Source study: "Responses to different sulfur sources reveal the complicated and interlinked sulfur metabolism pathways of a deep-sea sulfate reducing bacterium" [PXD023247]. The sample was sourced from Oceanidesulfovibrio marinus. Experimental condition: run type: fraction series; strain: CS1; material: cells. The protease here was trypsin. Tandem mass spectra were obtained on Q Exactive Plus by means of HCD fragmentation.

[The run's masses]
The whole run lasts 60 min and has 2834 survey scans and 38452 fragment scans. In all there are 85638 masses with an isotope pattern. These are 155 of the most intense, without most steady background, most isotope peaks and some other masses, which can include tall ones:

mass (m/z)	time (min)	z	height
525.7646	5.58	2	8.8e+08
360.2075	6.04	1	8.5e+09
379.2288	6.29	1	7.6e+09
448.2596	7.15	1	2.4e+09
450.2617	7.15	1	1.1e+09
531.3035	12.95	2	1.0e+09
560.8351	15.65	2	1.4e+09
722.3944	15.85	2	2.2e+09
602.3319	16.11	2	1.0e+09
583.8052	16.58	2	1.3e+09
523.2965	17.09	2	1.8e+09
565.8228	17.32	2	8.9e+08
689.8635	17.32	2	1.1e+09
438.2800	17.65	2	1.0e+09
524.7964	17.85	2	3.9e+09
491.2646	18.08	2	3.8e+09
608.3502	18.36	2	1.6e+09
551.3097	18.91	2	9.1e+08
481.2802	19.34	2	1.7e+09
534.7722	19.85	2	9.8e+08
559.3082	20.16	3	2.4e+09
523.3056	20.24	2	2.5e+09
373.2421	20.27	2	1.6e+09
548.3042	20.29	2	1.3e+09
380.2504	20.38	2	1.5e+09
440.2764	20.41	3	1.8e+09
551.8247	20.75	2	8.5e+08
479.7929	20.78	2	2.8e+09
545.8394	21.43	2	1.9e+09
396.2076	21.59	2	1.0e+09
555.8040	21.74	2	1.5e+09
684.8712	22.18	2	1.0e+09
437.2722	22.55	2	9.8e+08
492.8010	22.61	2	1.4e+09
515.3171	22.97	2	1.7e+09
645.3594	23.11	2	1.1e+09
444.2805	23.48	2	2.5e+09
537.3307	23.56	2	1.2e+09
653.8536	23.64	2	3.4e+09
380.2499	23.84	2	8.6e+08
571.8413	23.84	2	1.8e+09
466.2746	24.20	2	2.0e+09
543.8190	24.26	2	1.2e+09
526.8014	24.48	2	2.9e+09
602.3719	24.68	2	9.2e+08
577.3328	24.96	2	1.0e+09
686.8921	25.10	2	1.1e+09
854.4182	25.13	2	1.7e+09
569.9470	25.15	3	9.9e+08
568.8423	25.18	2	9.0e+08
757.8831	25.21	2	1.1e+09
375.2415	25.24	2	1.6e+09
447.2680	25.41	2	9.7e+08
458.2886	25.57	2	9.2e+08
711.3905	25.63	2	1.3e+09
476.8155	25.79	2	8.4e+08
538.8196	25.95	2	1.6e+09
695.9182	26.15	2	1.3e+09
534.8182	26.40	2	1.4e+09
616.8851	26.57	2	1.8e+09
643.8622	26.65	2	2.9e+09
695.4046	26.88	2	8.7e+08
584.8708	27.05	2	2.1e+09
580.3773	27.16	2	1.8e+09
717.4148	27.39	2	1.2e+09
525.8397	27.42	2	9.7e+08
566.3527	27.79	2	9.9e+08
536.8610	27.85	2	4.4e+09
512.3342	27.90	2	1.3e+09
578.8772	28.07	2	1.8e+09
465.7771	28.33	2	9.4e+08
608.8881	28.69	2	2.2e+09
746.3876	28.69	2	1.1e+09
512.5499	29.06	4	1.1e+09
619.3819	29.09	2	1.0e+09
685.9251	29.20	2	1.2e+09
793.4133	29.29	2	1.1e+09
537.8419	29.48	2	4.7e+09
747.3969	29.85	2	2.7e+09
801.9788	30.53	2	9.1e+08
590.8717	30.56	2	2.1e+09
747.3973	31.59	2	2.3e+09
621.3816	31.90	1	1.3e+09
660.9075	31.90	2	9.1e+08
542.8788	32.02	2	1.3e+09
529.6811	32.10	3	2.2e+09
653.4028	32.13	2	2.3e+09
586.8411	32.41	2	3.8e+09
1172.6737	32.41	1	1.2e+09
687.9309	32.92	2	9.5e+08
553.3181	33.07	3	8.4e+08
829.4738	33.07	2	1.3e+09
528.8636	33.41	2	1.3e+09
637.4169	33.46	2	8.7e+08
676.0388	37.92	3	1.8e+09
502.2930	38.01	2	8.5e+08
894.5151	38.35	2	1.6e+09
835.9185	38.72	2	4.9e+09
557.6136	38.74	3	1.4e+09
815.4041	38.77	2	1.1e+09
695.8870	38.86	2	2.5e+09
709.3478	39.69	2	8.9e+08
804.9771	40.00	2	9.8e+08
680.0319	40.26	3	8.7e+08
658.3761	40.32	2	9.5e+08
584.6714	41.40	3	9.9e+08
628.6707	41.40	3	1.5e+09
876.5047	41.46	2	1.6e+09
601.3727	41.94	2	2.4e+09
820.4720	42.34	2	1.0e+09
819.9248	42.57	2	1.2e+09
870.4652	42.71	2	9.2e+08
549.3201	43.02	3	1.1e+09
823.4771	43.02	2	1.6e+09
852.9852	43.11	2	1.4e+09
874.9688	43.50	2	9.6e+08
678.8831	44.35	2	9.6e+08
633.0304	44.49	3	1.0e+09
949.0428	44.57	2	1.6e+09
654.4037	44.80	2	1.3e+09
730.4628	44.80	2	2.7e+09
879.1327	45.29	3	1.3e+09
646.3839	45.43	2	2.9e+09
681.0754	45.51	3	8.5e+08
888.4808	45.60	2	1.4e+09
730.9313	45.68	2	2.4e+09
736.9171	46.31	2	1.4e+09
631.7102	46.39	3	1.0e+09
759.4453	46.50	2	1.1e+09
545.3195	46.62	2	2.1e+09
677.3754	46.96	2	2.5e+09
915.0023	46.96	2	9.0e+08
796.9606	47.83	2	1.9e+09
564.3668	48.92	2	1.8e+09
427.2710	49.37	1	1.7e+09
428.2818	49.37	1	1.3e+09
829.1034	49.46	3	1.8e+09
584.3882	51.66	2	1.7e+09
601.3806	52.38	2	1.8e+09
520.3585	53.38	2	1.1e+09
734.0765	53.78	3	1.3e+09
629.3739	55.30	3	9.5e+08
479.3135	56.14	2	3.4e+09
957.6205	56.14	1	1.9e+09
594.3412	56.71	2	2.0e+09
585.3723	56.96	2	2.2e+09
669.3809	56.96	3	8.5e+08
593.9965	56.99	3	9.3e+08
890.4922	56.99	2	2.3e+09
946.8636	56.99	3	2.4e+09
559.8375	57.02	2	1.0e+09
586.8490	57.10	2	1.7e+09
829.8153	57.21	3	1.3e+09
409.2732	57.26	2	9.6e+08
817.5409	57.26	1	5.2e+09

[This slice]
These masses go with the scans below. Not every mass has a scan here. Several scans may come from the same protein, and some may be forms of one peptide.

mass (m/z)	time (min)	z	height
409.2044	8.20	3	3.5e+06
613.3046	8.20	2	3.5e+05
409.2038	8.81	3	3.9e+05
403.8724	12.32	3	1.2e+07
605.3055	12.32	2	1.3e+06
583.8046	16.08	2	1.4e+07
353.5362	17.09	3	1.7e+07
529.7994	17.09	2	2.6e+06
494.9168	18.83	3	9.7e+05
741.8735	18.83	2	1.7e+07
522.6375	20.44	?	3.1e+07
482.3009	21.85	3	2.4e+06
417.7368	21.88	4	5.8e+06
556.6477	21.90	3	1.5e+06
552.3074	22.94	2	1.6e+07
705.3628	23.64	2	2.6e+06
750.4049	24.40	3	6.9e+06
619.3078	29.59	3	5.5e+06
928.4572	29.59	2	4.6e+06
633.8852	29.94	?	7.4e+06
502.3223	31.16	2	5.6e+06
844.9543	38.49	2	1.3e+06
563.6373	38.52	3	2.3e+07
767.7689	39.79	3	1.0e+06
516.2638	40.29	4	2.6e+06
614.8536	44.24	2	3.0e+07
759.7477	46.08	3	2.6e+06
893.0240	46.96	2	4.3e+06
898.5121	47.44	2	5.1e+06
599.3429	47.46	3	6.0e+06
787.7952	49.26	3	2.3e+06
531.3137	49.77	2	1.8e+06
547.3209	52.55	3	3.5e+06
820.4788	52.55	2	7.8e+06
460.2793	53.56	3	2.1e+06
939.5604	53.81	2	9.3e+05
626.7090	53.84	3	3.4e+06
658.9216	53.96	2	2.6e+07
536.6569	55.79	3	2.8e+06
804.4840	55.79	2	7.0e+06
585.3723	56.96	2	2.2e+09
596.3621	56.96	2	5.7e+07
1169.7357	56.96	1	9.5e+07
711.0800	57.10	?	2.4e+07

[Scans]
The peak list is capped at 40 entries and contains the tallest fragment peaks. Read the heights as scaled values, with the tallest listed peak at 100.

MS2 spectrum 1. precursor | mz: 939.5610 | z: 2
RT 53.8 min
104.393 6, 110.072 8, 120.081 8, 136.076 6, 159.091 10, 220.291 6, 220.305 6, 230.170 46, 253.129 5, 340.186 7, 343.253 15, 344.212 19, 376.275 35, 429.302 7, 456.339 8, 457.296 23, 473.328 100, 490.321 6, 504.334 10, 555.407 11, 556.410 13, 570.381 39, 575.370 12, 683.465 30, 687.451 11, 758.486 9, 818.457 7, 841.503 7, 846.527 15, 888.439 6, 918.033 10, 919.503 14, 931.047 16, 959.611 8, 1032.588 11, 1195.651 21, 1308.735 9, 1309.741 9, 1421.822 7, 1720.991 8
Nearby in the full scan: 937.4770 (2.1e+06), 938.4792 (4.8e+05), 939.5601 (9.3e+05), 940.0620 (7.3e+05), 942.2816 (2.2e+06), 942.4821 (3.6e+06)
Leading candidate: [TMT6plex]-NLLIYLTNEAQK[TMT6plex]
Estimated probability: 99%
From: histidine kinase (E8L03_08725, A0ABX6NG36)
Peak assignments: 136.076 immonium Y, 230.170 tag ion, 344.212 b_1, 376.275 y_1, 429.302 a_2, 457.296 b_2, 504.334 y_2, 570.381 b_3, 575.370 y_3, 683.465 b_4, 818.457 y_5, 846.527 b_5, 919.503 y_6, 931.047 precursor-NH3++, 959.611 b_6, 1032.588 y_7, 1195.651 y_8, 1308.735 y_9, 1309.741 y_9 M+1, 1421.822 y_10

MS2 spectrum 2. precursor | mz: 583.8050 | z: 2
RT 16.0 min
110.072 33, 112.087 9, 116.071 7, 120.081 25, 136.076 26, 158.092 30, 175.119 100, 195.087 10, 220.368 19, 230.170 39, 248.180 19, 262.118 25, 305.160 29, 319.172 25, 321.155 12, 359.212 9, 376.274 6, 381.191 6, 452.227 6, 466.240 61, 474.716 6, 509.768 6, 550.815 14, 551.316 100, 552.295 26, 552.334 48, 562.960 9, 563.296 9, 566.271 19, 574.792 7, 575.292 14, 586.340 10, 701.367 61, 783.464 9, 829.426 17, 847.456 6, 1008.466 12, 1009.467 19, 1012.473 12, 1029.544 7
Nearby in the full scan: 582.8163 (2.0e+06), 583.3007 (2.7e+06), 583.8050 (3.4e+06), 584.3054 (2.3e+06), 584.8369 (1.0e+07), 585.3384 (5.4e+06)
Leading candidate: [TMT6plex]-ENLDQYR
Estimated probability: 99%
From: histidine kinase (E8L03_08725, A0ABX6NG36)
Peak assignments: 112.087 immonium R-NH3, 136.076 immonium Y, 158.092 y_1-NH3, 175.119 y_1, 230.170 tag ion, 321.155 y_2-NH3, 359.212 b_1, 466.240 y_3, 575.292 precursor-NH3++, 586.340 b_3, 701.367 b_4, 829.426 b_5

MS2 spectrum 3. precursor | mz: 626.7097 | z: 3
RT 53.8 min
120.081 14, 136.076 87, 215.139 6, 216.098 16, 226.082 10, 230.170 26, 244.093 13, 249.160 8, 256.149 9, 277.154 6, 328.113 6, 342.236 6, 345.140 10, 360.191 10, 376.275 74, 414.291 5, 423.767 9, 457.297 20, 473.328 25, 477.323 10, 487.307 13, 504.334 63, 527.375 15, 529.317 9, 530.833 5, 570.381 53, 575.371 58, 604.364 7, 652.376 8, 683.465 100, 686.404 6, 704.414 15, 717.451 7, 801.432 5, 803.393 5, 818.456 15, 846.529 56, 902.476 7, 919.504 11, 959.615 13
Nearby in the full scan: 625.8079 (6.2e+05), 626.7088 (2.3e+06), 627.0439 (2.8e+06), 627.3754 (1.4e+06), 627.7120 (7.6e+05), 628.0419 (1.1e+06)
The same neutral mass as scan 1, in a different charge state and at about the same time. Shared peaks include scan 1's b_4, b_5, b_6, y_1, y_2, y_3, y_5 and y_6.
Leading candidate: [TMT6plex]-NLLIYLTNEAQK[TMT6plex]
Estimated probability: 99%
From: histidine kinase (E8L03_08725, A0ABX6NG36)
Peak assignments: 136.076 immonium Y, 215.139 int(LT), 216.098 int(TN), 226.082 int(NE-H2O), 230.170 tag ion, 244.093 int(NE), 249.160 int(IY-CO), 277.154 int(IY), 345.140 int(TNE), 376.275 y_1, 457.297 b_2, 487.307 y_2-NH3, 504.334 y_2, 570.381 b_3, 575.371 y_3, 683.465 b_4, 686.404 y_4-H2O, 704.414 y_4, 801.432 y_5-NH3, 818.456 y_5, 846.529 b_5, 902.476 y_6-NH3, 919.504 y_6, 959.615 b_6

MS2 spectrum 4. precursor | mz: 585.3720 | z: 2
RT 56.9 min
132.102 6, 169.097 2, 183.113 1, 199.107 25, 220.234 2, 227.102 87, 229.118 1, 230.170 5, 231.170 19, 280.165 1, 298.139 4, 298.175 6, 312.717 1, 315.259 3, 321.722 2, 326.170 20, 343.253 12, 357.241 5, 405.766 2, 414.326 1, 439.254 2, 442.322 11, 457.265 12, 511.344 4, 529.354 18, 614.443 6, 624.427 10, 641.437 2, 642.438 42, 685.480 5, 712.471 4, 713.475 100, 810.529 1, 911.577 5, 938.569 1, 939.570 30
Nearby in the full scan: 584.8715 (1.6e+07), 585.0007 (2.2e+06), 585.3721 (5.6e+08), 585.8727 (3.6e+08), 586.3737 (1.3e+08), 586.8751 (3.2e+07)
Leading candidate: [TMT6plex]-IVSLAPEVL
Estimated probability: 99%
From: Large ribosomal subunit protein uL14 (rplN, A0A6P1ZDW1)
Peak assignments: 132.102 y_1, 169.097 int(AP), 199.107 int(PE-CO), 227.102 int(PE), 229.118 int(EV), 230.170 tag ion, 231.170 y_2, 298.139 int(APE), 315.259 a_1, 326.170 int(PEV), 343.253 b_1, 414.326 a_2, 439.254 y_4-H2O, 442.322 b_2, 457.265 y_4, 511.344 b_3-H2O, 529.354 b_3, 614.443 a_4, 624.427 b_4-H2O, 642.438 b_4, 685.480 a_5, 713.475 b_5, 810.529 b_6, 911.577 a_7, 939.570 b_7

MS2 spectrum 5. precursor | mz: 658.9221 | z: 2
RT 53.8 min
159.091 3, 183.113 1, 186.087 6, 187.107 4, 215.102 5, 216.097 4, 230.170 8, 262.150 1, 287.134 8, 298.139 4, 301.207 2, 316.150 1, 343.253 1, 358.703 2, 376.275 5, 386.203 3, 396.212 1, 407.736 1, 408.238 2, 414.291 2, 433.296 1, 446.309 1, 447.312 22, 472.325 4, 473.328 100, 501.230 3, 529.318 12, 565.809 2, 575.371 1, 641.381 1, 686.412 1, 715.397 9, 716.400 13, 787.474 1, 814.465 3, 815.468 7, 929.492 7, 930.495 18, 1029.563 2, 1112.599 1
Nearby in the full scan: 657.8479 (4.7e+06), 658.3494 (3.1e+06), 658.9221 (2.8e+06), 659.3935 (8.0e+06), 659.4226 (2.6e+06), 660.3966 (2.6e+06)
Leading candidate: [TMT6plex]-LLELWGK[TMT6plex]
Estimated probability: 90%
From: histidine kinase (E8L03_08725, A0ABX6NG36)
Peak assignments: 159.091 immonium W, 230.170 tag ion, 343.253 b_1, 376.275 y_1, 433.296 y_2

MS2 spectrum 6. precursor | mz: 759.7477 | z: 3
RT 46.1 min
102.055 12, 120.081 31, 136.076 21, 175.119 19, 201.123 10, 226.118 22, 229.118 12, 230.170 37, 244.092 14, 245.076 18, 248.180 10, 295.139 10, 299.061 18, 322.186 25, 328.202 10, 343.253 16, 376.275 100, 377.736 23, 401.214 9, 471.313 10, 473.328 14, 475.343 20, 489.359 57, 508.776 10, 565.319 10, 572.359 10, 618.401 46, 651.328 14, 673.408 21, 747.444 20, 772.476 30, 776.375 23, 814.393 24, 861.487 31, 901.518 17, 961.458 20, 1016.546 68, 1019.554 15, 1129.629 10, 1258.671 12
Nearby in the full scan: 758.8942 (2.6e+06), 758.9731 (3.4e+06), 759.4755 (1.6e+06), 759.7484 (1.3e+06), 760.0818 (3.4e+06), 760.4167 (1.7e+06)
Leading candidate: [TMT6plex]-LQTTVEDLESANEELK[TMT6plex]
Estimated probability: 99%
From: histidine kinase (E8L03_08725, A0ABX6NG36)
Peak assignments: 102.055 immonium E, 201.123 int(TV), 229.118 int(VE), 230.170 tag ion, 244.092 int(NE), 245.076 int(ED), 343.253 b_1, 376.275 y_1, 471.313 b_2, 489.359 y_2, 572.359 b_3, 618.401 y_3, 673.408 b_4, 747.444 y_4, 772.476 b_5, 861.487 y_5, 901.518 b_6, 1016.546 b_7, 1019.554 y_7, 1129.629 b_8, 1258.671 b_9
Likely co-fragmented peptide: [TMT6plex]-GNSYYFPQSVEPMFPER, 3+, precursor 759.70. Ions: 175.119 y_1, 401.214 y_3, 651.328 b_4, 776.375 y_6, 814.393 b_5, 961.458 b_6

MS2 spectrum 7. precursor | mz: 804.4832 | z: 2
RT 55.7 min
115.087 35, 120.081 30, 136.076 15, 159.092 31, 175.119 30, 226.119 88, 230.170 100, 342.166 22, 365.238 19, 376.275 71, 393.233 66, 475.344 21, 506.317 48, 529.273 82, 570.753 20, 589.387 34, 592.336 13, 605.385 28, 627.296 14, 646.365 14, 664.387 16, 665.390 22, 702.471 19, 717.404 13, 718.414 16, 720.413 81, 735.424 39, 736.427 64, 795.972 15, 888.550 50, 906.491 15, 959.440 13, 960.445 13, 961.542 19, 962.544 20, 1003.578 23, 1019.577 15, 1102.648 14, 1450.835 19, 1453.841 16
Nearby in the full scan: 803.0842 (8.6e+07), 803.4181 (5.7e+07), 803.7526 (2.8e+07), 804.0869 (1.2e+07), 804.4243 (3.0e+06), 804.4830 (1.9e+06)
Leading candidate: [TMT6plex]-YLVDWLNVK[TMT6plex]
Estimated probability: 99%
From: Riboflavin biosynthesis protein (DQK91_03185, A0A6M4XED9)
Peak assignments: 136.076 immonium Y, 159.092 immonium W, 230.170 tag ion, 365.238 a_1, 376.275 y_1, 393.233 b_1, 475.344 y_2, 506.317 b_2, 589.387 y_3, 605.385 b_3, 702.471 y_4, 720.413 b_4, 795.972 precursor-NH3++, 888.550 y_5, 906.491 b_5, 1003.578 y_6, 1019.577 b_6, 1102.648 y_7

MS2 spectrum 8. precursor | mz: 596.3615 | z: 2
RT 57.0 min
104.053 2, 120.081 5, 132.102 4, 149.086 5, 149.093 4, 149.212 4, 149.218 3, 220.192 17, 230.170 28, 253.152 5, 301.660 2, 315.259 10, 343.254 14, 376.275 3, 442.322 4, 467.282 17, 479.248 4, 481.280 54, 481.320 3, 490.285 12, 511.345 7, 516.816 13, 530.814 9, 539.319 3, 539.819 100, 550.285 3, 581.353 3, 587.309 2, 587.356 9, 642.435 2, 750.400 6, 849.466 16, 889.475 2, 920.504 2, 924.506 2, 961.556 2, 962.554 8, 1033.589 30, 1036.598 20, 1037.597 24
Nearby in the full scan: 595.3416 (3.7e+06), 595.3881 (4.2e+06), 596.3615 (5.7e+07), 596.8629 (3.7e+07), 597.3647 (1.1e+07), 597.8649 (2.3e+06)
Relative to scan 4, this peptide measures about 21.98 Da heavier. The peaks in common include that scan's b_1, b_2, b_4 and y_1. Moved by the same mass: scan 4's b_7 to 961.556, y_4 to 479.248.
Leading candidate: [TMT6plex]-IVSLAPEVL with a sodium ion in place of a proton (+21.982 Da); the site is not settled
Estimated probability: 90%
From: Large ribosomal subunit protein uL14 (rplN, A0A6P1ZDW1)
Peak assignments: 132.102 y_1, 230.170 tag ion, 315.259 a_1, 343.254 b_1, 442.322 b_2, 479.248 y_4, 511.345 b_3-H2O, 550.285 y_5, 587.356 precursor-H2O++, 642.435 b_4, 750.400 y_7, 849.466 y_8, 961.556 b_7

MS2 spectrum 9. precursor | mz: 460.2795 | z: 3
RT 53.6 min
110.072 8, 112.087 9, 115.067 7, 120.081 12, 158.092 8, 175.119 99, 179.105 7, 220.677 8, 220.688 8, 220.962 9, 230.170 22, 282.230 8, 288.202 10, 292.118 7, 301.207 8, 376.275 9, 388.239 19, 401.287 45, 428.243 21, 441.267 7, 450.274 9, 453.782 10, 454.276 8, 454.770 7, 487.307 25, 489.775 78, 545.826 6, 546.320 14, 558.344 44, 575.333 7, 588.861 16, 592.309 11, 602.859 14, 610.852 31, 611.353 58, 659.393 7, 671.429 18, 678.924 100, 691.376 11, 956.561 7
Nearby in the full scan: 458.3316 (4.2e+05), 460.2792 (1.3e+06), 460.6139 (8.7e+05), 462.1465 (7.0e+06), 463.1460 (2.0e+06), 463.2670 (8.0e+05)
Leading candidate: not identified

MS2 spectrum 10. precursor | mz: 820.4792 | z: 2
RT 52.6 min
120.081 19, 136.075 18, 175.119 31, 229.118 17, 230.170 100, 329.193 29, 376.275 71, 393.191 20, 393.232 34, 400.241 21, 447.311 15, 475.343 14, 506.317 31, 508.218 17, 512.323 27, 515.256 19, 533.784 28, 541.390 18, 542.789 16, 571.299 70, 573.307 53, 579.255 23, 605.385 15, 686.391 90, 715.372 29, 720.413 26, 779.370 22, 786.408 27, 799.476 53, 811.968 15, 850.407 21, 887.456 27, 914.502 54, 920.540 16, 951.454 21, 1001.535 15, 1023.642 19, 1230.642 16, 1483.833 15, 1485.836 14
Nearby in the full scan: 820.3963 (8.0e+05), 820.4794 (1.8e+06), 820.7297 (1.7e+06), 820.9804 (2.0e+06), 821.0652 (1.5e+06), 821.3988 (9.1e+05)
Compared with scan 7, this peptide measures about 31.99 Da heavier. Recurring here: scan 7's b_1, b_2, b_3, b_4, y_1 and y_2. Shifted by that mass: that scan's y_5 to 920.540.
Leading candidate: [TMT6plex]-YLVDW[Dioxidation]LNVK[TMT6plex]
Estimated probability: 85%
From: Riboflavin biosynthesis protein (DQK91_03185, A0A6M4XED9)
Peak assignments: 136.075 immonium Y, 230.170 tag ion, 376.275 y_1, 393.232 b_1, 475.343 y_2, 506.317 b_2, 605.385 b_3, 720.413 b_4, 811.968 precursor-NH3++, 920.540 y_5

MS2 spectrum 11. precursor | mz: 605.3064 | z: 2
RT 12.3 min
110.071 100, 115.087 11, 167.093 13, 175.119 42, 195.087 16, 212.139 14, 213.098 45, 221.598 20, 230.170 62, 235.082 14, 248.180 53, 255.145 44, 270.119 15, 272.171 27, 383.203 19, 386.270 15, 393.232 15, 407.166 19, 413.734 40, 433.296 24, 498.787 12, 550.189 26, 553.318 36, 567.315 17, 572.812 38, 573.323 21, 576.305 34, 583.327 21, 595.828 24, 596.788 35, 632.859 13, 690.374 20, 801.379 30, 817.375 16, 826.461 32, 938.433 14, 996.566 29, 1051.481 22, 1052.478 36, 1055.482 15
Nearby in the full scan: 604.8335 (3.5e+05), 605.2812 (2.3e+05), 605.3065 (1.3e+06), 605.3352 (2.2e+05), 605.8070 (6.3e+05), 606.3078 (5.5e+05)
Leading candidate: [TMT6plex]-YYMNHPR
Estimated probability: 98%
From: Alkylhydroperoxidase family enzyme, contains CxxC motif (DQK91_15660, A0A6P1ZDI2)
Peak assignments: 110.071 immonium H, 175.119 y_1, 230.170 tag ion, 255.145 y_2-NH3, 272.171 y_2, 393.232 b_1, 596.788 precursor-NH3++, 801.379 b_4, 817.375 y_6, 938.433 b_5
Likely co-fragmented peptide: [TMT6plex]-RPVEDLGHG, 2+, precursor 604.83. Ions: 213.098 y_2, 270.119 y_3, 383.203 y_4, 826.461 b_5, 996.566 b_7

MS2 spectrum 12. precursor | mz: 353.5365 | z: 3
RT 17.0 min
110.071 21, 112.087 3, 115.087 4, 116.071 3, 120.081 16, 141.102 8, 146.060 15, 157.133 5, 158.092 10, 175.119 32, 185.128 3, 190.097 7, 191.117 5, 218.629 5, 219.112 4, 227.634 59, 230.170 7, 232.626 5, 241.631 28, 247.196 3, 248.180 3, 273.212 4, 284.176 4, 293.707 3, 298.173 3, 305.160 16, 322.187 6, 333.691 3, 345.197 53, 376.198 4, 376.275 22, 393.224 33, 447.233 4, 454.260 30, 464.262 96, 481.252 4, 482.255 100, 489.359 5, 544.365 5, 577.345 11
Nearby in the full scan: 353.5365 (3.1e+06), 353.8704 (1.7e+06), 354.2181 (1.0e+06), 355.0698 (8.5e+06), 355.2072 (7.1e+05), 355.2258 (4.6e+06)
Leading candidate: [TMT6plex]-DHIAAFR
Estimated probability: 99%
From: Glycosyltransferase family 1 protein (E8L03_01320, A0ABX6NC37)
Peak assignments: 110.071 immonium H, 112.087 immonium R-NH3, 120.081 immonium F, 157.133 int(IA-CO), 158.092 y_1-NH3, 175.119 y_1, 185.128 int(IA), 191.117 int(AF-CO), 219.112 int(AF), 230.170 tag ion, 232.626 b_2-H2O++, 241.631 b_2++, 298.173 b_3++, 305.160 y_2-NH3, 322.187 y_2, 333.691 b_4++, 345.197 b_1, 376.198 y_3-NH3, 393.224 y_3, 447.233 y_4-NH3, 454.260 a_2, 464.262 y_4, 482.255 b_2, 577.345 y_5

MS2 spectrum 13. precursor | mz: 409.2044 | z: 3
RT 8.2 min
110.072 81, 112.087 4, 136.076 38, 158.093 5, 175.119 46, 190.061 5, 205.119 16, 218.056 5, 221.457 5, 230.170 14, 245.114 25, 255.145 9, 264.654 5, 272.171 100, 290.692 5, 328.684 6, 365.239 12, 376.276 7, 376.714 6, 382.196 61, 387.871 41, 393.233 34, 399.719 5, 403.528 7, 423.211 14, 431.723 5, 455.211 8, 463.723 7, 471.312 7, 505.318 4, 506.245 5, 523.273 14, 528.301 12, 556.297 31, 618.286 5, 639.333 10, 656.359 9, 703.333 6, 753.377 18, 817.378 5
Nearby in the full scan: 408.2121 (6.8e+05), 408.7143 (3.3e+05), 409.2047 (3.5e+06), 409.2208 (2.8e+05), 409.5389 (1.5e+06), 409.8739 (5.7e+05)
Against scan 11, this peptide measures about 15.99 Da heavier. The peaks in common include scan 11's b_1, y_1 and y_2. Shifted by that mass: that scan's b_4 to 817.378.
Leading candidate: [TMT6plex]-YYM[Oxidation]NHPR
Estimated probability: 99%
From: Alkylhydroperoxidase family enzyme, contains CxxC motif (DQK91_15660, A0A6P1ZDI2)
Peak assignments: 110.072 immonium H, 112.087 immonium R-NH3, 136.076 immonium Y, 158.093 y_1-NH3, 175.119 y_1, 205.119 y_3++, 230.170 tag ion, 255.145 y_2-NH3, 272.171 y_2, 365.239 a_1, 387.871 precursor-CH4SO+++, 393.233 b_1, 403.528 precursor-NH3+++, 506.245 y_4-NH3, 523.273 y_4, 528.301 a_2, 556.297 b_2, 639.333 b_3-CH4SO, 703.333 b_3, 753.377 b_4-CH4SO, 817.378 b_4

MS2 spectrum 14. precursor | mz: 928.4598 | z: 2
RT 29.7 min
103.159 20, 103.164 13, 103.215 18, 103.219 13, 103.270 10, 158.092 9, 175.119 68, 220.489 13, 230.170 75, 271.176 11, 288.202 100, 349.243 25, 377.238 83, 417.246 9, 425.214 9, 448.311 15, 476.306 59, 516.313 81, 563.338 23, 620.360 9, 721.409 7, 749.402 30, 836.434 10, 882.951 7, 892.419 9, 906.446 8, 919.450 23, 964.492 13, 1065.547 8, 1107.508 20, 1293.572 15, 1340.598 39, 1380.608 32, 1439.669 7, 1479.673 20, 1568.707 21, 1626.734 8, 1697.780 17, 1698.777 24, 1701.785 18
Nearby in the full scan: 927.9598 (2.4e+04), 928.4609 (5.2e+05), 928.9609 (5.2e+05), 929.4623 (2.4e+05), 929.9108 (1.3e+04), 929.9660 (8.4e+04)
Leading candidate: [TMT6plex]-FVSGESQTC[Carbamidomethyl]DVEIR
Estimated probability: 99%
From: histidine kinase (E8L03_08725, A0ABX6NG36)
Peak assignments: 158.092 y_1-NH3, 175.119 y_1, 230.170 tag ion, 271.176 y_2-NH3, 288.202 y_2, 349.243 a_1, 377.238 b_1, 417.246 y_3, 448.311 a_2, 476.306 b_2, 516.313 y_4, 563.338 b_3, 620.360 b_4, 721.409 a_5, 749.402 b_5, 836.434 b_6, 892.419 y_7, 919.450 precursor-H2O++, 964.492 b_7, 1065.547 b_8, 1107.508 y_9, 1293.572 y_11, 1340.598 b_10, 1380.608 y_12, 1439.669 b_11, 1479.673 y_13, 1568.707 b_12

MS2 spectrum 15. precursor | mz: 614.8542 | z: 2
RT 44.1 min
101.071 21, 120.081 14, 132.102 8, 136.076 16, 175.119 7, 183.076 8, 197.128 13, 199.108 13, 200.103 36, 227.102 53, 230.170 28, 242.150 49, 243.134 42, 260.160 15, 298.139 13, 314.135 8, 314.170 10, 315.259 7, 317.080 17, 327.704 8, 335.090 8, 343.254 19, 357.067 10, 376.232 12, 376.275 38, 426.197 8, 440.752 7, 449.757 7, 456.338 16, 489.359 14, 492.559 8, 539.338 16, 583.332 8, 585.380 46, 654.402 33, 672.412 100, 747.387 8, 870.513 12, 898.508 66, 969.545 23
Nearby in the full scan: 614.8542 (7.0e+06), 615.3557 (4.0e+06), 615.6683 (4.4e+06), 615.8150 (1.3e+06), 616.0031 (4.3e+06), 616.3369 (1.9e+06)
Leading candidate: [TMT6plex]-ILESPEAQL
Estimated probability: 99%
From: Riboflavin biosynthesis protein (DQK91_03185, A0A6M4XED9)
Peak assignments: 101.071 immonium Q, 132.102 y_1, 199.108 int(PE-CO), 200.103 int(AQ), 227.102 int(PE), 230.170 tag ion, 242.150 y_2-H2O, 243.134 y_2-NH3, 260.160 y_2, 298.139 int(PEA), 314.135 int(ESP), 314.170 y_3-NH3, 315.259 a_1, 343.254 b_1, 426.197 int(PEAQ), 456.338 b_2, 585.380 b_3, 654.402 b_4-H2O, 672.412 b_4, 870.513 a_6, 898.508 b_6, 969.545 b_7

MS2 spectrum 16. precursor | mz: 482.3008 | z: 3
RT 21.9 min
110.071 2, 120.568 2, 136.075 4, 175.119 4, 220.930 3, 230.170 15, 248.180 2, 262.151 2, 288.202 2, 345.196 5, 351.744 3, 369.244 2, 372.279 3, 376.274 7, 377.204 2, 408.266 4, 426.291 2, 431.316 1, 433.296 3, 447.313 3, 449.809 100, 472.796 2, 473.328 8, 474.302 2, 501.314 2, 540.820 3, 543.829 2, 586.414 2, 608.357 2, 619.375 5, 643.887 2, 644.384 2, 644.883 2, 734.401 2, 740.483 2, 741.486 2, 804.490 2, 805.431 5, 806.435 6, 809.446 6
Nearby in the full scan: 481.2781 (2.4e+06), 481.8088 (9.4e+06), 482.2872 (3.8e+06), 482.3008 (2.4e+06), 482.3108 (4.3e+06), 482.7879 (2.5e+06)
Leading candidate: [TMT6plex]-IK[TMT6plex]EDAALAR
Estimated probability: 90%
From: Riboflavin biosynthesis protein (DQK91_03185, A0A6M4XED9)
Peak assignments: 175.119 y_1, 230.170 tag ion, 472.796 b_4++, 501.314 y_5, 543.829 b_6++

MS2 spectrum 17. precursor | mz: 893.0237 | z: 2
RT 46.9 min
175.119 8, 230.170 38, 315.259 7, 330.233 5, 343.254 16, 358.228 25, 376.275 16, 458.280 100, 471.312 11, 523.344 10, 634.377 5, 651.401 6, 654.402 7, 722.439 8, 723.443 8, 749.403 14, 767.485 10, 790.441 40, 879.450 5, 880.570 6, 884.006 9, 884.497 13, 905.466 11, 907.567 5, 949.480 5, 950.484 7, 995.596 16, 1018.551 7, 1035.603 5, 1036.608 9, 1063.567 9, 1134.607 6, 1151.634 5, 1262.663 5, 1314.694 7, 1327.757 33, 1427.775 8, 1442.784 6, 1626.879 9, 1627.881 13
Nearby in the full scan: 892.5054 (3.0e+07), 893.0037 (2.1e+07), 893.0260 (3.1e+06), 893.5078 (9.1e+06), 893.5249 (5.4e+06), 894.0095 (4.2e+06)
Leading candidate: [TMT6plex]-LDPVIIN[Deamidated]GAIVSSTR
Estimated probability: 99%
From: Riboflavin biosynthesis protein (DQK91_03185, A0A6M4XED9)
Peak assignments: 175.119 y_1, 230.170 tag ion, 315.259 a_1, 343.254 b_1, 458.280 b_2, 654.402 b_4, 767.485 b_5, 790.441 y_8, 880.570 b_6, 884.006 precursor-H2O++, 884.497 precursor-NH3++, 905.466 y_9, 995.596 b_7, 1018.551 y_10, 1327.757 y_13, 1442.784 y_14

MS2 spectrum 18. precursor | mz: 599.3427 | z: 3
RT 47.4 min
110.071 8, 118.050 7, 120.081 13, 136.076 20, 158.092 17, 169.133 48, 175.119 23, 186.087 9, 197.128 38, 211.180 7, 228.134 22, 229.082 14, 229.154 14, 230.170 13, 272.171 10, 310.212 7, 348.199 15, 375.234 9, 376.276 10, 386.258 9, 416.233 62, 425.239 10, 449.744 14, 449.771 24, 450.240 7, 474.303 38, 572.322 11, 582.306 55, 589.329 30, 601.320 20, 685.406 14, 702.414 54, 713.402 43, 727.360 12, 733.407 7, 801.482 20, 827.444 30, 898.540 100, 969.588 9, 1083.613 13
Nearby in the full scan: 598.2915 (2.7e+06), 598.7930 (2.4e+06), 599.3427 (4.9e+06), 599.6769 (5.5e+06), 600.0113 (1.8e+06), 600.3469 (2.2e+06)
Leading candidate: [TMT6plex]-ADPSINAPVLDVISR
Estimated probability: 99%
From: SH3 domain-containing protein (E8L03_16410, A0ABX6NK61)
Peak assignments: 158.092 y_1-NH3, 169.133 int(PV-CO), 175.119 y_1, 186.087 int(NA), 197.128 int(PV), 228.134 int(IN), 230.170 tag ion, 310.212 int(PVL), 375.234 y_3, 416.233 b_2, 425.239 int(PVLD), 449.771 y_8++, 474.303 y_4, 582.306 b_4-H2O, 589.329 y_5, 685.406 a_5, 702.414 y_6, 713.402 b_5, 801.482 y_7, 827.444 b_6, 898.540 y_8, 1083.613 y_10

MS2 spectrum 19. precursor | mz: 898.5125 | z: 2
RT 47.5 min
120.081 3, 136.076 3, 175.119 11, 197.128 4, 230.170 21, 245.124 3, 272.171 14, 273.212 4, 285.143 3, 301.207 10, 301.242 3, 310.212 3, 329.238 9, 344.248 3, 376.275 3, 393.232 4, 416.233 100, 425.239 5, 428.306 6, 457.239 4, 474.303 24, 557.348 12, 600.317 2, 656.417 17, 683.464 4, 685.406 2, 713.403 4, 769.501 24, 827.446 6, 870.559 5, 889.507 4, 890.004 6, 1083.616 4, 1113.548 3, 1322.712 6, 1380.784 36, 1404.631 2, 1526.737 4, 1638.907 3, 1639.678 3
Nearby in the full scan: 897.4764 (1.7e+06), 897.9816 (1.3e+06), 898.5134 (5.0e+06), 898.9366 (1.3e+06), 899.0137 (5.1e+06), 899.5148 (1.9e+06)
The same neutral mass as scan 18, at another charge and at about the same time. Shared peaks include that scan's b_2, b_5, b_6, y_1, y_4 and y_10.
Leading candidate: [TMT6plex]-ADPSINAPVLDVISR
Estimated probability: 99%
From: SH3 domain-containing protein (E8L03_16410, A0ABX6NK61)
Peak assignments: 175.119 y_1, 197.128 int(PV), 230.170 tag ion, 245.124 y_2-NH3, 273.212 a_1, 301.207 b_1, 310.212 int(PVL), 416.233 b_2, 425.239 int(PVLD), 474.303 y_4, 600.317 b_4, 685.406 a_5, 713.403 b_5, 827.446 b_6, 889.507 precursor-H2O++, 890.004 precursor-H2O++ M+1, 1083.616 y_10, 1322.712 b_11, 1380.784 y_13

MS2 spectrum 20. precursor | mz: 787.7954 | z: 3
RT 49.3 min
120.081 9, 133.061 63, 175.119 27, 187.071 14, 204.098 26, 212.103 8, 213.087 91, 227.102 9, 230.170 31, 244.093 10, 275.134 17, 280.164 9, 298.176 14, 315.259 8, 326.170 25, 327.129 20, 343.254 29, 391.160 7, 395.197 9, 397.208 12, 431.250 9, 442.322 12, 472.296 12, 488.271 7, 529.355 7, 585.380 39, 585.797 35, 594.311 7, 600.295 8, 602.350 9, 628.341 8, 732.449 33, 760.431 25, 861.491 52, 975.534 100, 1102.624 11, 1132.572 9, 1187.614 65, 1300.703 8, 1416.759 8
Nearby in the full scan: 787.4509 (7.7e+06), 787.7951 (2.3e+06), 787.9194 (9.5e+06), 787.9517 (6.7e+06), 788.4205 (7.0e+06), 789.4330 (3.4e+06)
Leading candidate: [TMT6plex]-LLELWGK[TMT6plex]DESEAVGK[TMT6plex]
Estimated probability: 60%
Lower-ranked matches: [TMT6plex]-IVMLQSGM[Oxidation]RAPMGIK[TMT6plex]VR (10%)
From: histidine kinase (E8L03_08725, A0ABX6NG36), if the peptide is right
Peak assignments under the best match: 230.170 tag ion, 315.259 a_1, 343.254 b_1, 585.380 b_3, 732.449 y_5

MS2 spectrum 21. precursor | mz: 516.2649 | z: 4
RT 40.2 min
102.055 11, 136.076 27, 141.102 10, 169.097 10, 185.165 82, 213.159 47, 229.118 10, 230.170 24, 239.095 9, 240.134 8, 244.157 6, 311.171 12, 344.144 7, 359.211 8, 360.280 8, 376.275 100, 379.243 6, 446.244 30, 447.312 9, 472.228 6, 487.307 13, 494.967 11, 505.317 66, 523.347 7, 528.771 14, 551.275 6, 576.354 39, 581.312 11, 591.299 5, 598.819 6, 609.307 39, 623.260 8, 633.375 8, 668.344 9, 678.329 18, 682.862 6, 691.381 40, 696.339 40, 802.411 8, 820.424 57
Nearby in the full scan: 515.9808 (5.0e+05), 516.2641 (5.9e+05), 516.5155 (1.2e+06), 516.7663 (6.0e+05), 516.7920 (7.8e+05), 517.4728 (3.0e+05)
Leading candidate: [Acetyl]-MIQVESNLDVADNSGAK[TMT6plex]
Estimated probability: 90%
From: Large ribosomal subunit protein uL14 (rplN, A0A6P1ZDW1)
Peak assignments: 102.055 immonium E, 230.170 tag ion, 244.157 y_3-NH3++, 376.275 y_1, 446.244 y_7++, 447.312 y_2, 487.307 y_3-NH3, 802.411 y_6-H2O, 820.424 y_6

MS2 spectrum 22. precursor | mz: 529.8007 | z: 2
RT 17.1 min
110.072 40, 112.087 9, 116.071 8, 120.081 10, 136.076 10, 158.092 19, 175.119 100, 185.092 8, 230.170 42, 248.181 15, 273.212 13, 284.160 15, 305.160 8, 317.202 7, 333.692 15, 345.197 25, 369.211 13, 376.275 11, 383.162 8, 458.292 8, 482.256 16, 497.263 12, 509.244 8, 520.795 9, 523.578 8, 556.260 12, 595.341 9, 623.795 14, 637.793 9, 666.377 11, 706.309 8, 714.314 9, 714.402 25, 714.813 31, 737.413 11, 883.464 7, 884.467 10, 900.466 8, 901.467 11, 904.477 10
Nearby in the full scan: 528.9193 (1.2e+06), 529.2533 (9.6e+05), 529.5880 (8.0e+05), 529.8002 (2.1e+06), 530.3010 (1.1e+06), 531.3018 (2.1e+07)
Same neutral mass as scan 12, at another charge and at about the same time. Shared peaks include that scan's b_1, b_2, b_4++ and y_1.
Leading candidate: [TMT6plex]-DHIAAFR
Estimated probability: 99%
From: Glycosyltransferase family 1 protein (E8L03_01320, A0ABX6NC37)
Peak assignments: 110.072 immonium H, 112.087 immonium R-NH3, 120.081 immonium F, 158.092 y_1-NH3, 175.119 y_1, 230.170 tag ion, 305.160 y_2-NH3, 317.202 a_1, 333.692 b_4++, 345.197 b_1, 369.211 b_5++, 482.256 b_2, 520.795 precursor-H2O++, 595.341 b_3, 666.377 b_4, 714.402 y_6, 737.413 b_5

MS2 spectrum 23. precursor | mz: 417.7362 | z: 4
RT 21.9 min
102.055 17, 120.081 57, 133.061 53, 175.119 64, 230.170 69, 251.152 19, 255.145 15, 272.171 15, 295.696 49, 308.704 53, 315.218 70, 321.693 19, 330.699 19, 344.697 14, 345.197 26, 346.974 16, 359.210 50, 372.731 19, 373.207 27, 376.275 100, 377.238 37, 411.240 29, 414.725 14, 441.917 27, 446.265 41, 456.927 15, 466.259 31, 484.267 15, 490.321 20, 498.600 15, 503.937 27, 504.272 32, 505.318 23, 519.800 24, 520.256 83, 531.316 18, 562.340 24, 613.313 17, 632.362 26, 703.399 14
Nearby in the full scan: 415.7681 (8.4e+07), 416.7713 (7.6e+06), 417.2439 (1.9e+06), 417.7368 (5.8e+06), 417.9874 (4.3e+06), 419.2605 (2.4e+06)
Leading candidate: [TMT6plex]-DREFFDK[TMT6plex]PR
Estimated probability: 99%
From: histidine kinase (E8L03_08725, A0ABX6NG36)
Peak assignments: 102.055 immonium E, 120.081 immonium F, 175.119 y_1, 230.170 tag ion, 251.152 b_2++, 255.145 y_2-NH3, 272.171 y_2, 315.218 y_3++, 345.197 b_1, 372.731 y_4++, 441.917 y_8+++, 446.265 y_5++, 466.259 b_7+++, 484.267 b_2-NH3, 519.800 y_6++, 520.256 b_6++, 613.313 b_3-NH3

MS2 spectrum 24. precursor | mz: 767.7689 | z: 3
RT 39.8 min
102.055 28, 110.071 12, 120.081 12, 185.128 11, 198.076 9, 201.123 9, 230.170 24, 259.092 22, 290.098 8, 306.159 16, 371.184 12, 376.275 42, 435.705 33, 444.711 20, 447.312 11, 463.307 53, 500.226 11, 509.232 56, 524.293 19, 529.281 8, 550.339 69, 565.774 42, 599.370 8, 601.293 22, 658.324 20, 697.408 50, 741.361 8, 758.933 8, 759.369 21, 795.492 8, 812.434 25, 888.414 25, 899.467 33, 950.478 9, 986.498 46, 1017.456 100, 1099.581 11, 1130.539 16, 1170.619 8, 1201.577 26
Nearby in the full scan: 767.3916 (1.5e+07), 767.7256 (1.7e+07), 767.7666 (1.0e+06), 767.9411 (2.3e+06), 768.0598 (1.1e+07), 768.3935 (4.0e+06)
Leading candidate: [TMT6plex]-INAAPVHDVDGGQIGAVAVLR
Estimated probability: 45%
Lower-ranked matches: [TMT6plex]-NAPSIIFIDELDSIGRRR (15%)
From: histidine kinase (E8L03_08725, A0ABX6NG36), if the peptide is right
Peak assignments under the best match: 110.071 immonium H, 230.170 tag ion, 524.293 b_8++, 599.370 b_4, 795.492 b_6

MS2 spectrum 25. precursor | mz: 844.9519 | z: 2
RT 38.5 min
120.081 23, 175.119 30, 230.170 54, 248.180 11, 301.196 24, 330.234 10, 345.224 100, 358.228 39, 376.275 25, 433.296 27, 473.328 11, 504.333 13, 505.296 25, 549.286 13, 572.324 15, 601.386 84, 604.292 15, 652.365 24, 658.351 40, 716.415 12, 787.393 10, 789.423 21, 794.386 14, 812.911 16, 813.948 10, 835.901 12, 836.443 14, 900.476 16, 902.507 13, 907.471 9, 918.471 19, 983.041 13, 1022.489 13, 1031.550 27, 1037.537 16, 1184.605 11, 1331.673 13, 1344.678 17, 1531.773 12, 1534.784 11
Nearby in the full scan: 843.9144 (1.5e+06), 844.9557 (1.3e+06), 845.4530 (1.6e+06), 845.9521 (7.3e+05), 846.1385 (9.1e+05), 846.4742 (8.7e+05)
Leading candidate: [TMT6plex]-QFFHLEPTDIGR
Estimated probability: 99%
From: histidine kinase (E8L03_08725, A0ABX6NG36)
Peak assignments: 120.081 immonium F, 175.119 y_1, 230.170 tag ion, 330.234 a_1, 345.224 y_3, 358.228 b_1, 505.296 b_2, 652.365 b_3, 658.351 y_6, 787.393 y_7, 789.423 b_4, 836.443 precursor-NH3++, 900.476 y_8, 902.507 b_5, 1031.550 b_6, 1037.537 y_9, 1184.605 y_10, 1331.673 y_11, 1344.678 b_9

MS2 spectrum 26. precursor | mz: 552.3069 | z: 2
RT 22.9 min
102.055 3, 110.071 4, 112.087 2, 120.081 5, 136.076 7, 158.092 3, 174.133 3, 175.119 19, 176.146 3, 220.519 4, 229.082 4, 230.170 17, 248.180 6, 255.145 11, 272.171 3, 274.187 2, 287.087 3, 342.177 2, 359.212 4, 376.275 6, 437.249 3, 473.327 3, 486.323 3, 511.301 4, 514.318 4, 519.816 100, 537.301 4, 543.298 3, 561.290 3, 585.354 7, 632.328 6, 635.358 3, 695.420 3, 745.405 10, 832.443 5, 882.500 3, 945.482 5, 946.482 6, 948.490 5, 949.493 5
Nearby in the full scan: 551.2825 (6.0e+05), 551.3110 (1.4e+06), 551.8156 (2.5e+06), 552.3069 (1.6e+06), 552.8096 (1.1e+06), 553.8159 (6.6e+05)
Leading candidate: [TMT6plex]-EMAALSPR
Estimated probability: 99%
From: Riboflavin biosynthesis protein (DQK91_03185, A0A6M4XED9)
Peak assignments: 102.055 immonium E, 112.087 immonium R-NH3, 158.092 y_1-NH3, 175.119 y_1, 230.170 tag ion, 255.145 y_2-NH3, 272.171 y_2, 342.177 y_3-NH3, 359.212 b_1, 543.298 precursor-H2O++, 561.290 b_3, 632.328 b_4, 745.405 b_5, 832.443 b_6

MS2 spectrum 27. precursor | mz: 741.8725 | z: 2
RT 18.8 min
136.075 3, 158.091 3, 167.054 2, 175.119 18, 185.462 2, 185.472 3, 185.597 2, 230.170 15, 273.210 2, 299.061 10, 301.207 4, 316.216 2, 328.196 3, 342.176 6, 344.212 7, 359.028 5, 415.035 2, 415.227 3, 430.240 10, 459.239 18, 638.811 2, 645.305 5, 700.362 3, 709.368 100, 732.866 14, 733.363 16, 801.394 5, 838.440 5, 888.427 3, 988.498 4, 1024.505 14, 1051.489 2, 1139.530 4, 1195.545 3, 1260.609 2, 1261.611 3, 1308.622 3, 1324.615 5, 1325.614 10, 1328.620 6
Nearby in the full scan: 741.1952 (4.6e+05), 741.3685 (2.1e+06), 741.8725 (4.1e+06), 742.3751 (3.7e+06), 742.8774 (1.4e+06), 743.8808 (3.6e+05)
Leading candidate: [TMT6plex]-NDGEGVSYSGIR
Estimated probability: 99%
From: histidine kinase (E8L03_08725, A0ABX6NG36)
Peak assignments: 136.075 immonium Y, 158.091 y_1-NH3, 175.119 y_1, 230.170 tag ion, 316.216 a_1, 328.196 y_3-NH3, 344.212 b_1, 415.227 y_4-NH3, 459.239 b_2, 645.305 b_4, 732.866 precursor-H2O++, 733.363 precursor-NH3++, 801.394 b_6, 838.440 y_8, 888.427 b_7, 1024.505 y_10, 1051.489 b_8, 1139.530 y_11, 1195.545 b_10, 1308.622 b_11

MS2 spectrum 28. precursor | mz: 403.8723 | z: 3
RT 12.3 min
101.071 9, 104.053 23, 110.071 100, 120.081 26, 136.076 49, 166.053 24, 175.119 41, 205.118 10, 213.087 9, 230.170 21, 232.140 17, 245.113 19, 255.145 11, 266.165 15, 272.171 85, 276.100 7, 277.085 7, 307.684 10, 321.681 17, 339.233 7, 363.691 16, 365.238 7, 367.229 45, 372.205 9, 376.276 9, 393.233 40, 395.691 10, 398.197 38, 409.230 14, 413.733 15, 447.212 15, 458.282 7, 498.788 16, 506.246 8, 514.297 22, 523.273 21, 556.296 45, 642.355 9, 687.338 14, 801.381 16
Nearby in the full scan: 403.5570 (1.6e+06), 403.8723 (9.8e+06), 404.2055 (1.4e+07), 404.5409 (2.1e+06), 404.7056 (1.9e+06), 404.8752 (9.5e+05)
The same neutral mass as scan 11, at another charge and at about the same time. The peaks in common include scan 11's b_1, b_4, y_1 and y_2.
Leading candidate: [TMT6plex]-YYMNHPR
Estimated probability: 99%
From: Alkylhydroperoxidase family enzyme, contains CxxC motif (DQK91_15660, A0A6P1ZDI2)
Peak assignments: 104.053 immonium M, 110.071 immonium H, 136.076 immonium Y, 175.119 y_1, 205.118 y_3++, 230.170 tag ion, 255.145 y_2-NH3, 272.171 y_2, 365.238 a_1, 393.233 b_1, 398.197 precursor-NH3+++, 409.230 y_3, 506.246 y_4-NH3, 523.273 y_4, 556.296 b_2, 687.338 b_3, 801.381 b_4

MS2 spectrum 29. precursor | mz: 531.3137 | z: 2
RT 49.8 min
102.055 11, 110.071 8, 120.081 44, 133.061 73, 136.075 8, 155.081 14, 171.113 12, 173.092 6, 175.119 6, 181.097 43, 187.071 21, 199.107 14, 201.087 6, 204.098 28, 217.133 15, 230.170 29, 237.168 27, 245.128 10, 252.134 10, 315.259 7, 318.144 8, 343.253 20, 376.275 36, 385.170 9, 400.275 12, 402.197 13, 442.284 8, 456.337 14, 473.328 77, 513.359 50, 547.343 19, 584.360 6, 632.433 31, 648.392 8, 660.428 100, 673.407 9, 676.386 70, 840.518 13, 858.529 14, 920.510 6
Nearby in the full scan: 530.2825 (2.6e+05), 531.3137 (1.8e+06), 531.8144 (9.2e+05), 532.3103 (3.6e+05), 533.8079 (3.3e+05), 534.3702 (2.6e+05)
Leading candidate: [TMT6plex]-LLGFPTAN
Estimated probability: 99%
From: Riboflavin biosynthesis protein (DQK91_03185, A0A6M4XED9)
Peak assignments: 120.081 immonium F, 133.061 y_1, 155.081 int(TA-H2O), 171.113 int(LG), 173.092 int(TA), 181.097 int(PT-H2O), 187.071 y_2-NH3, 199.107 int(PT), 204.098 y_2, 217.133 int(FP-CO), 230.170 tag ion, 245.128 int(FP), 315.259 a_1, 343.253 b_1, 385.170 y_4-NH3, 402.197 y_4, 456.337 b_2, 513.359 b_3, 632.433 a_4, 660.428 b_4, 840.518 b_6-H2O, 858.529 b_6

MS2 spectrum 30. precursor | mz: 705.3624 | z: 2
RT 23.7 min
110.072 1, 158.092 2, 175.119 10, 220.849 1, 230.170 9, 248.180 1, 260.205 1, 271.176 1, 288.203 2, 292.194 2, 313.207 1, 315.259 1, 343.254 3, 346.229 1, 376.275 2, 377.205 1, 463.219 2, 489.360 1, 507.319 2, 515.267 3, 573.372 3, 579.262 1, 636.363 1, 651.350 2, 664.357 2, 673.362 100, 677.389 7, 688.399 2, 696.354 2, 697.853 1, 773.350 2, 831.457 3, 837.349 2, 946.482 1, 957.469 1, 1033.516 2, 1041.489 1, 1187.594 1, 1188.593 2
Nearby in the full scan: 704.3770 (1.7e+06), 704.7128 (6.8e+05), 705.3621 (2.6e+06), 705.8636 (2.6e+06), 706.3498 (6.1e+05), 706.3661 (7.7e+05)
Leading candidate: [TMT6plex]-M[Oxidation]SDEELATLR
Estimated probability: 99%
From: Alkylhydroperoxidase family enzyme, contains CxxC motif (DQK91_15660, A0A6P1ZDI2)
Peak assignments: 158.092 y_1-NH3, 175.119 y_1, 230.170 tag ion, 271.176 y_2-NH3, 288.203 y_2, 377.205 b_1, 515.267 b_3-CH4SO, 573.372 y_5, 579.262 b_3, 673.362 precursor-CH4SO++, 696.354 precursor-H2O++, 773.350 b_5-CH4SO, 831.457 y_7, 837.349 b_5, 946.482 y_8, 957.469 b_7-CH4SO, 1033.516 y_9

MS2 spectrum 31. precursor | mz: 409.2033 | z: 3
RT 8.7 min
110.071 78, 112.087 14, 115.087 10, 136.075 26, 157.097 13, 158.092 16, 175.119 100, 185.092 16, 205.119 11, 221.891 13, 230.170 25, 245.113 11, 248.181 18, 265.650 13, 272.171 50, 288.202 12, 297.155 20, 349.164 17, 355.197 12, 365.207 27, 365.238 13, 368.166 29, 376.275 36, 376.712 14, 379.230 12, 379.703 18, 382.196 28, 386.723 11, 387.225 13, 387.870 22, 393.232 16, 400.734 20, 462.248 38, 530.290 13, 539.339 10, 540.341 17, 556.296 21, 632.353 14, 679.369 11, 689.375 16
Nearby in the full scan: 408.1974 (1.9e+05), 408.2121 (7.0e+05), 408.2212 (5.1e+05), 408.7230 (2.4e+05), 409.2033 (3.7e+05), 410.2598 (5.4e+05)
Same precursor as scan 13. Shared peaks include scan 13's b_1, b_2, y_1, y_2 and y_3++.
Leading candidate: [TMT6plex]-YYM[Oxidation]NHPR
Estimated probability: 95%
From: Alkylhydroperoxidase family enzyme, contains CxxC motif (DQK91_15660, A0A6P1ZDI2)
Peak assignments: 110.071 immonium H, 112.087 immonium R-NH3, 136.075 immonium Y, 158.092 y_1-NH3, 175.119 y_1, 205.119 y_3++, 230.170 tag ion, 272.171 y_2, 349.164 int(NHP), 365.238 a_1, 387.870 precursor-CH4SO+++, 393.232 b_1, 556.296 b_2

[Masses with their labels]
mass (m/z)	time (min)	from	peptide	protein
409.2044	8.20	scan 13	[TMT6plex]-YYM[Oxidation]NHPR	Alkylhydroperoxidase family enzyme, contains CxxC motif (A0A6P1ZDI2)
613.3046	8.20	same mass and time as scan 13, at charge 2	[TMT6plex]-YYM[Oxidation]NHPR	Alkylhydroperoxidase family enzyme, contains CxxC motif (A0A6P1ZDI2)
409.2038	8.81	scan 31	[TMT6plex]-YYM[Oxidation]NHPR	Alkylhydroperoxidase family enzyme, contains CxxC motif (A0A6P1ZDI2)
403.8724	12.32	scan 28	[TMT6plex]-YYMNHPR	Alkylhydroperoxidase family enzyme, contains CxxC motif (A0A6P1ZDI2)
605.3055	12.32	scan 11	[TMT6plex]-YYMNHPR	Alkylhydroperoxidase family enzyme, contains CxxC motif (A0A6P1ZDI2)
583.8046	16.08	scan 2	[TMT6plex]-ENLDQYR	histidine kinase (A0ABX6NG36)
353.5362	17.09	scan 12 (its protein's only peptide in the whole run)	[TMT6plex]-DHIAAFR	Glycosyltransferase family 1 protein (A0ABX6NC37) (rests on one peptide)
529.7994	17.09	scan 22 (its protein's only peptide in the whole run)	[TMT6plex]-DHIAAFR	Glycosyltransferase family 1 protein (A0ABX6NC37) (rests on one peptide)
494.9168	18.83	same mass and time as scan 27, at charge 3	[TMT6plex]-NDGEGVSYSGIR	histidine kinase (A0ABX6NG36)
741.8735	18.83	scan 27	[TMT6plex]-NDGEGVSYSGIR	histidine kinase (A0ABX6NG36)
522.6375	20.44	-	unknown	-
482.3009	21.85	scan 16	[TMT6plex]-IK[TMT6plex]EDAALAR	Riboflavin biosynthesis protein (A0A6M4XED9)
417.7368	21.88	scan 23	[TMT6plex]-DREFFDK[TMT6plex]PR	histidine kinase (A0ABX6NG36)
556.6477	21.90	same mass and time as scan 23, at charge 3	[TMT6plex]-DREFFDK[TMT6plex]PR	histidine kinase (A0ABX6NG36)
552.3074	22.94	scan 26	[TMT6plex]-EMAALSPR	Riboflavin biosynthesis protein (A0A6M4XED9)
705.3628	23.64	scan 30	[TMT6plex]-M[Oxidation]SDEELATLR	Alkylhydroperoxidase family enzyme, contains CxxC motif (A0A6P1ZDI2)
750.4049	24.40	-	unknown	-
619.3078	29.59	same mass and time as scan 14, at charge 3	[TMT6plex]-FVSGESQTC[Carbamidomethyl]DVEIR	histidine kinase (A0ABX6NG36)
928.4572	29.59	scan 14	[TMT6plex]-FVSGESQTC[Carbamidomethyl]DVEIR	histidine kinase (A0ABX6NG36)
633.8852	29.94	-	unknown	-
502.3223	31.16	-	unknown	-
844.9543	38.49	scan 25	[TMT6plex]-QFFHLEPTDIGR	histidine kinase (A0ABX6NG36)
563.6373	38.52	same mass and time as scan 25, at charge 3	[TMT6plex]-QFFHLEPTDIGR	histidine kinase (A0ABX6NG36)
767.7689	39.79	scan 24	[TMT6plex]-INAAPVHDVDGGQIGAVAVLR (only a guess)	histidine kinase (A0ABX6NG36), if the peptide is right
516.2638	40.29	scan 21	[Acetyl]-MIQVESNLDVADNSGAK[TMT6plex]	rplN
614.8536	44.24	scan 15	[TMT6plex]-ILESPEAQL	Riboflavin biosynthesis protein (A0A6M4XED9)
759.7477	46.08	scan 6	[TMT6plex]-LQTTVEDLESANEELK[TMT6plex]	histidine kinase (A0ABX6NG36)
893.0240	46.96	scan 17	[TMT6plex]-LDPVIIN[Deamidated]GAIVSSTR	Riboflavin biosynthesis protein (A0A6M4XED9)
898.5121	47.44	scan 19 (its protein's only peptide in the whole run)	[TMT6plex]-ADPSINAPVLDVISR	SH3 domain-containing protein (A0ABX6NK61) (rests on one peptide)
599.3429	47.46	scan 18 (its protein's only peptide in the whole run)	[TMT6plex]-ADPSINAPVLDVISR	SH3 domain-containing protein (A0ABX6NK61) (rests on one peptide)
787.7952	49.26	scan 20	[TMT6plex]-LLELWGK[TMT6plex]DESEAVGK[TMT6plex] (uncertain)	histidine kinase (A0ABX6NG36), if the peptide is right
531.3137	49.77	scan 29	[TMT6plex]-LLGFPTAN	Riboflavin biosynthesis protein (A0A6M4XED9)
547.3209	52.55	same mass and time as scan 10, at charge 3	[TMT6plex]-YLVDW[Dioxidation]LNVK[TMT6plex]	Riboflavin biosynthesis protein (A0A6M4XED9)
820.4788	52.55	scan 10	[TMT6plex]-YLVDW[Dioxidation]LNVK[TMT6plex]	Riboflavin biosynthesis protein (A0A6M4XED9)
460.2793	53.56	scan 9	unknown	-
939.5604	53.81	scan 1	[TMT6plex]-NLLIYLTNEAQK[TMT6plex]	histidine kinase (A0ABX6NG36)
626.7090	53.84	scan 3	[TMT6plex]-NLLIYLTNEAQK[TMT6plex]	histidine kinase (A0ABX6NG36)
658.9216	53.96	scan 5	[TMT6plex]-LLELWGK[TMT6plex]	histidine kinase (A0ABX6NG36)
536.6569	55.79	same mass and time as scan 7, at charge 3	[TMT6plex]-YLVDWLNVK[TMT6plex]	Riboflavin biosynthesis protein (A0A6M4XED9)
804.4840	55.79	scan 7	[TMT6plex]-YLVDWLNVK[TMT6plex]	Riboflavin biosynthesis protein (A0A6M4XED9)
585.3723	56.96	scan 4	[TMT6plex]-IVSLAPEVL	rplN
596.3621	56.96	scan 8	[TMT6plex]-IVSLAPEVL + a sodium ion in place of a proton (+21.982 Da) (site open)	rplN
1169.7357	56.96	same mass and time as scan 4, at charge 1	[TMT6plex]-IVSLAPEVL	rplN
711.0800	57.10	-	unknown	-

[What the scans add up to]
- Scans 1, 2, 3, 5, 6, 14, 23, 25 and 27: 8 peptides of histidine kinase (E8L03_08725, A0ABX6NG36). These scans cover residues 250-256, 418-429, 575-586, 653-668, 752-763, 912-925, 1009-1015 and 1157-1165 of its 1629 residues. Scans 20 and 24 may belong here too.
- Scans 4, 8 and 21: 2 peptides of Large ribosomal subunit protein uL14 (rplN, A0A6P1ZDW1). These scans cover residues 1-17 and 114-122 of its 122 residues.
- Scans 7, 10, 15, 16, 17, 26 and 29: 6 peptides of Riboflavin biosynthesis protein (DQK91_03185, A0A6M4XED9). These scans cover residues 98-105, 111-119, 154-168, 204-211, 295-303 and 305-313 of its 313 residues.
- Scans 11, 13, 28, 30 and 31: 2 peptides of Alkylhydroperoxidase family enzyme, contains CxxC motif (DQK91_15660, A0A6P1ZDI2). These scans cover residues 51-57 and 93-102 of its 176 residues.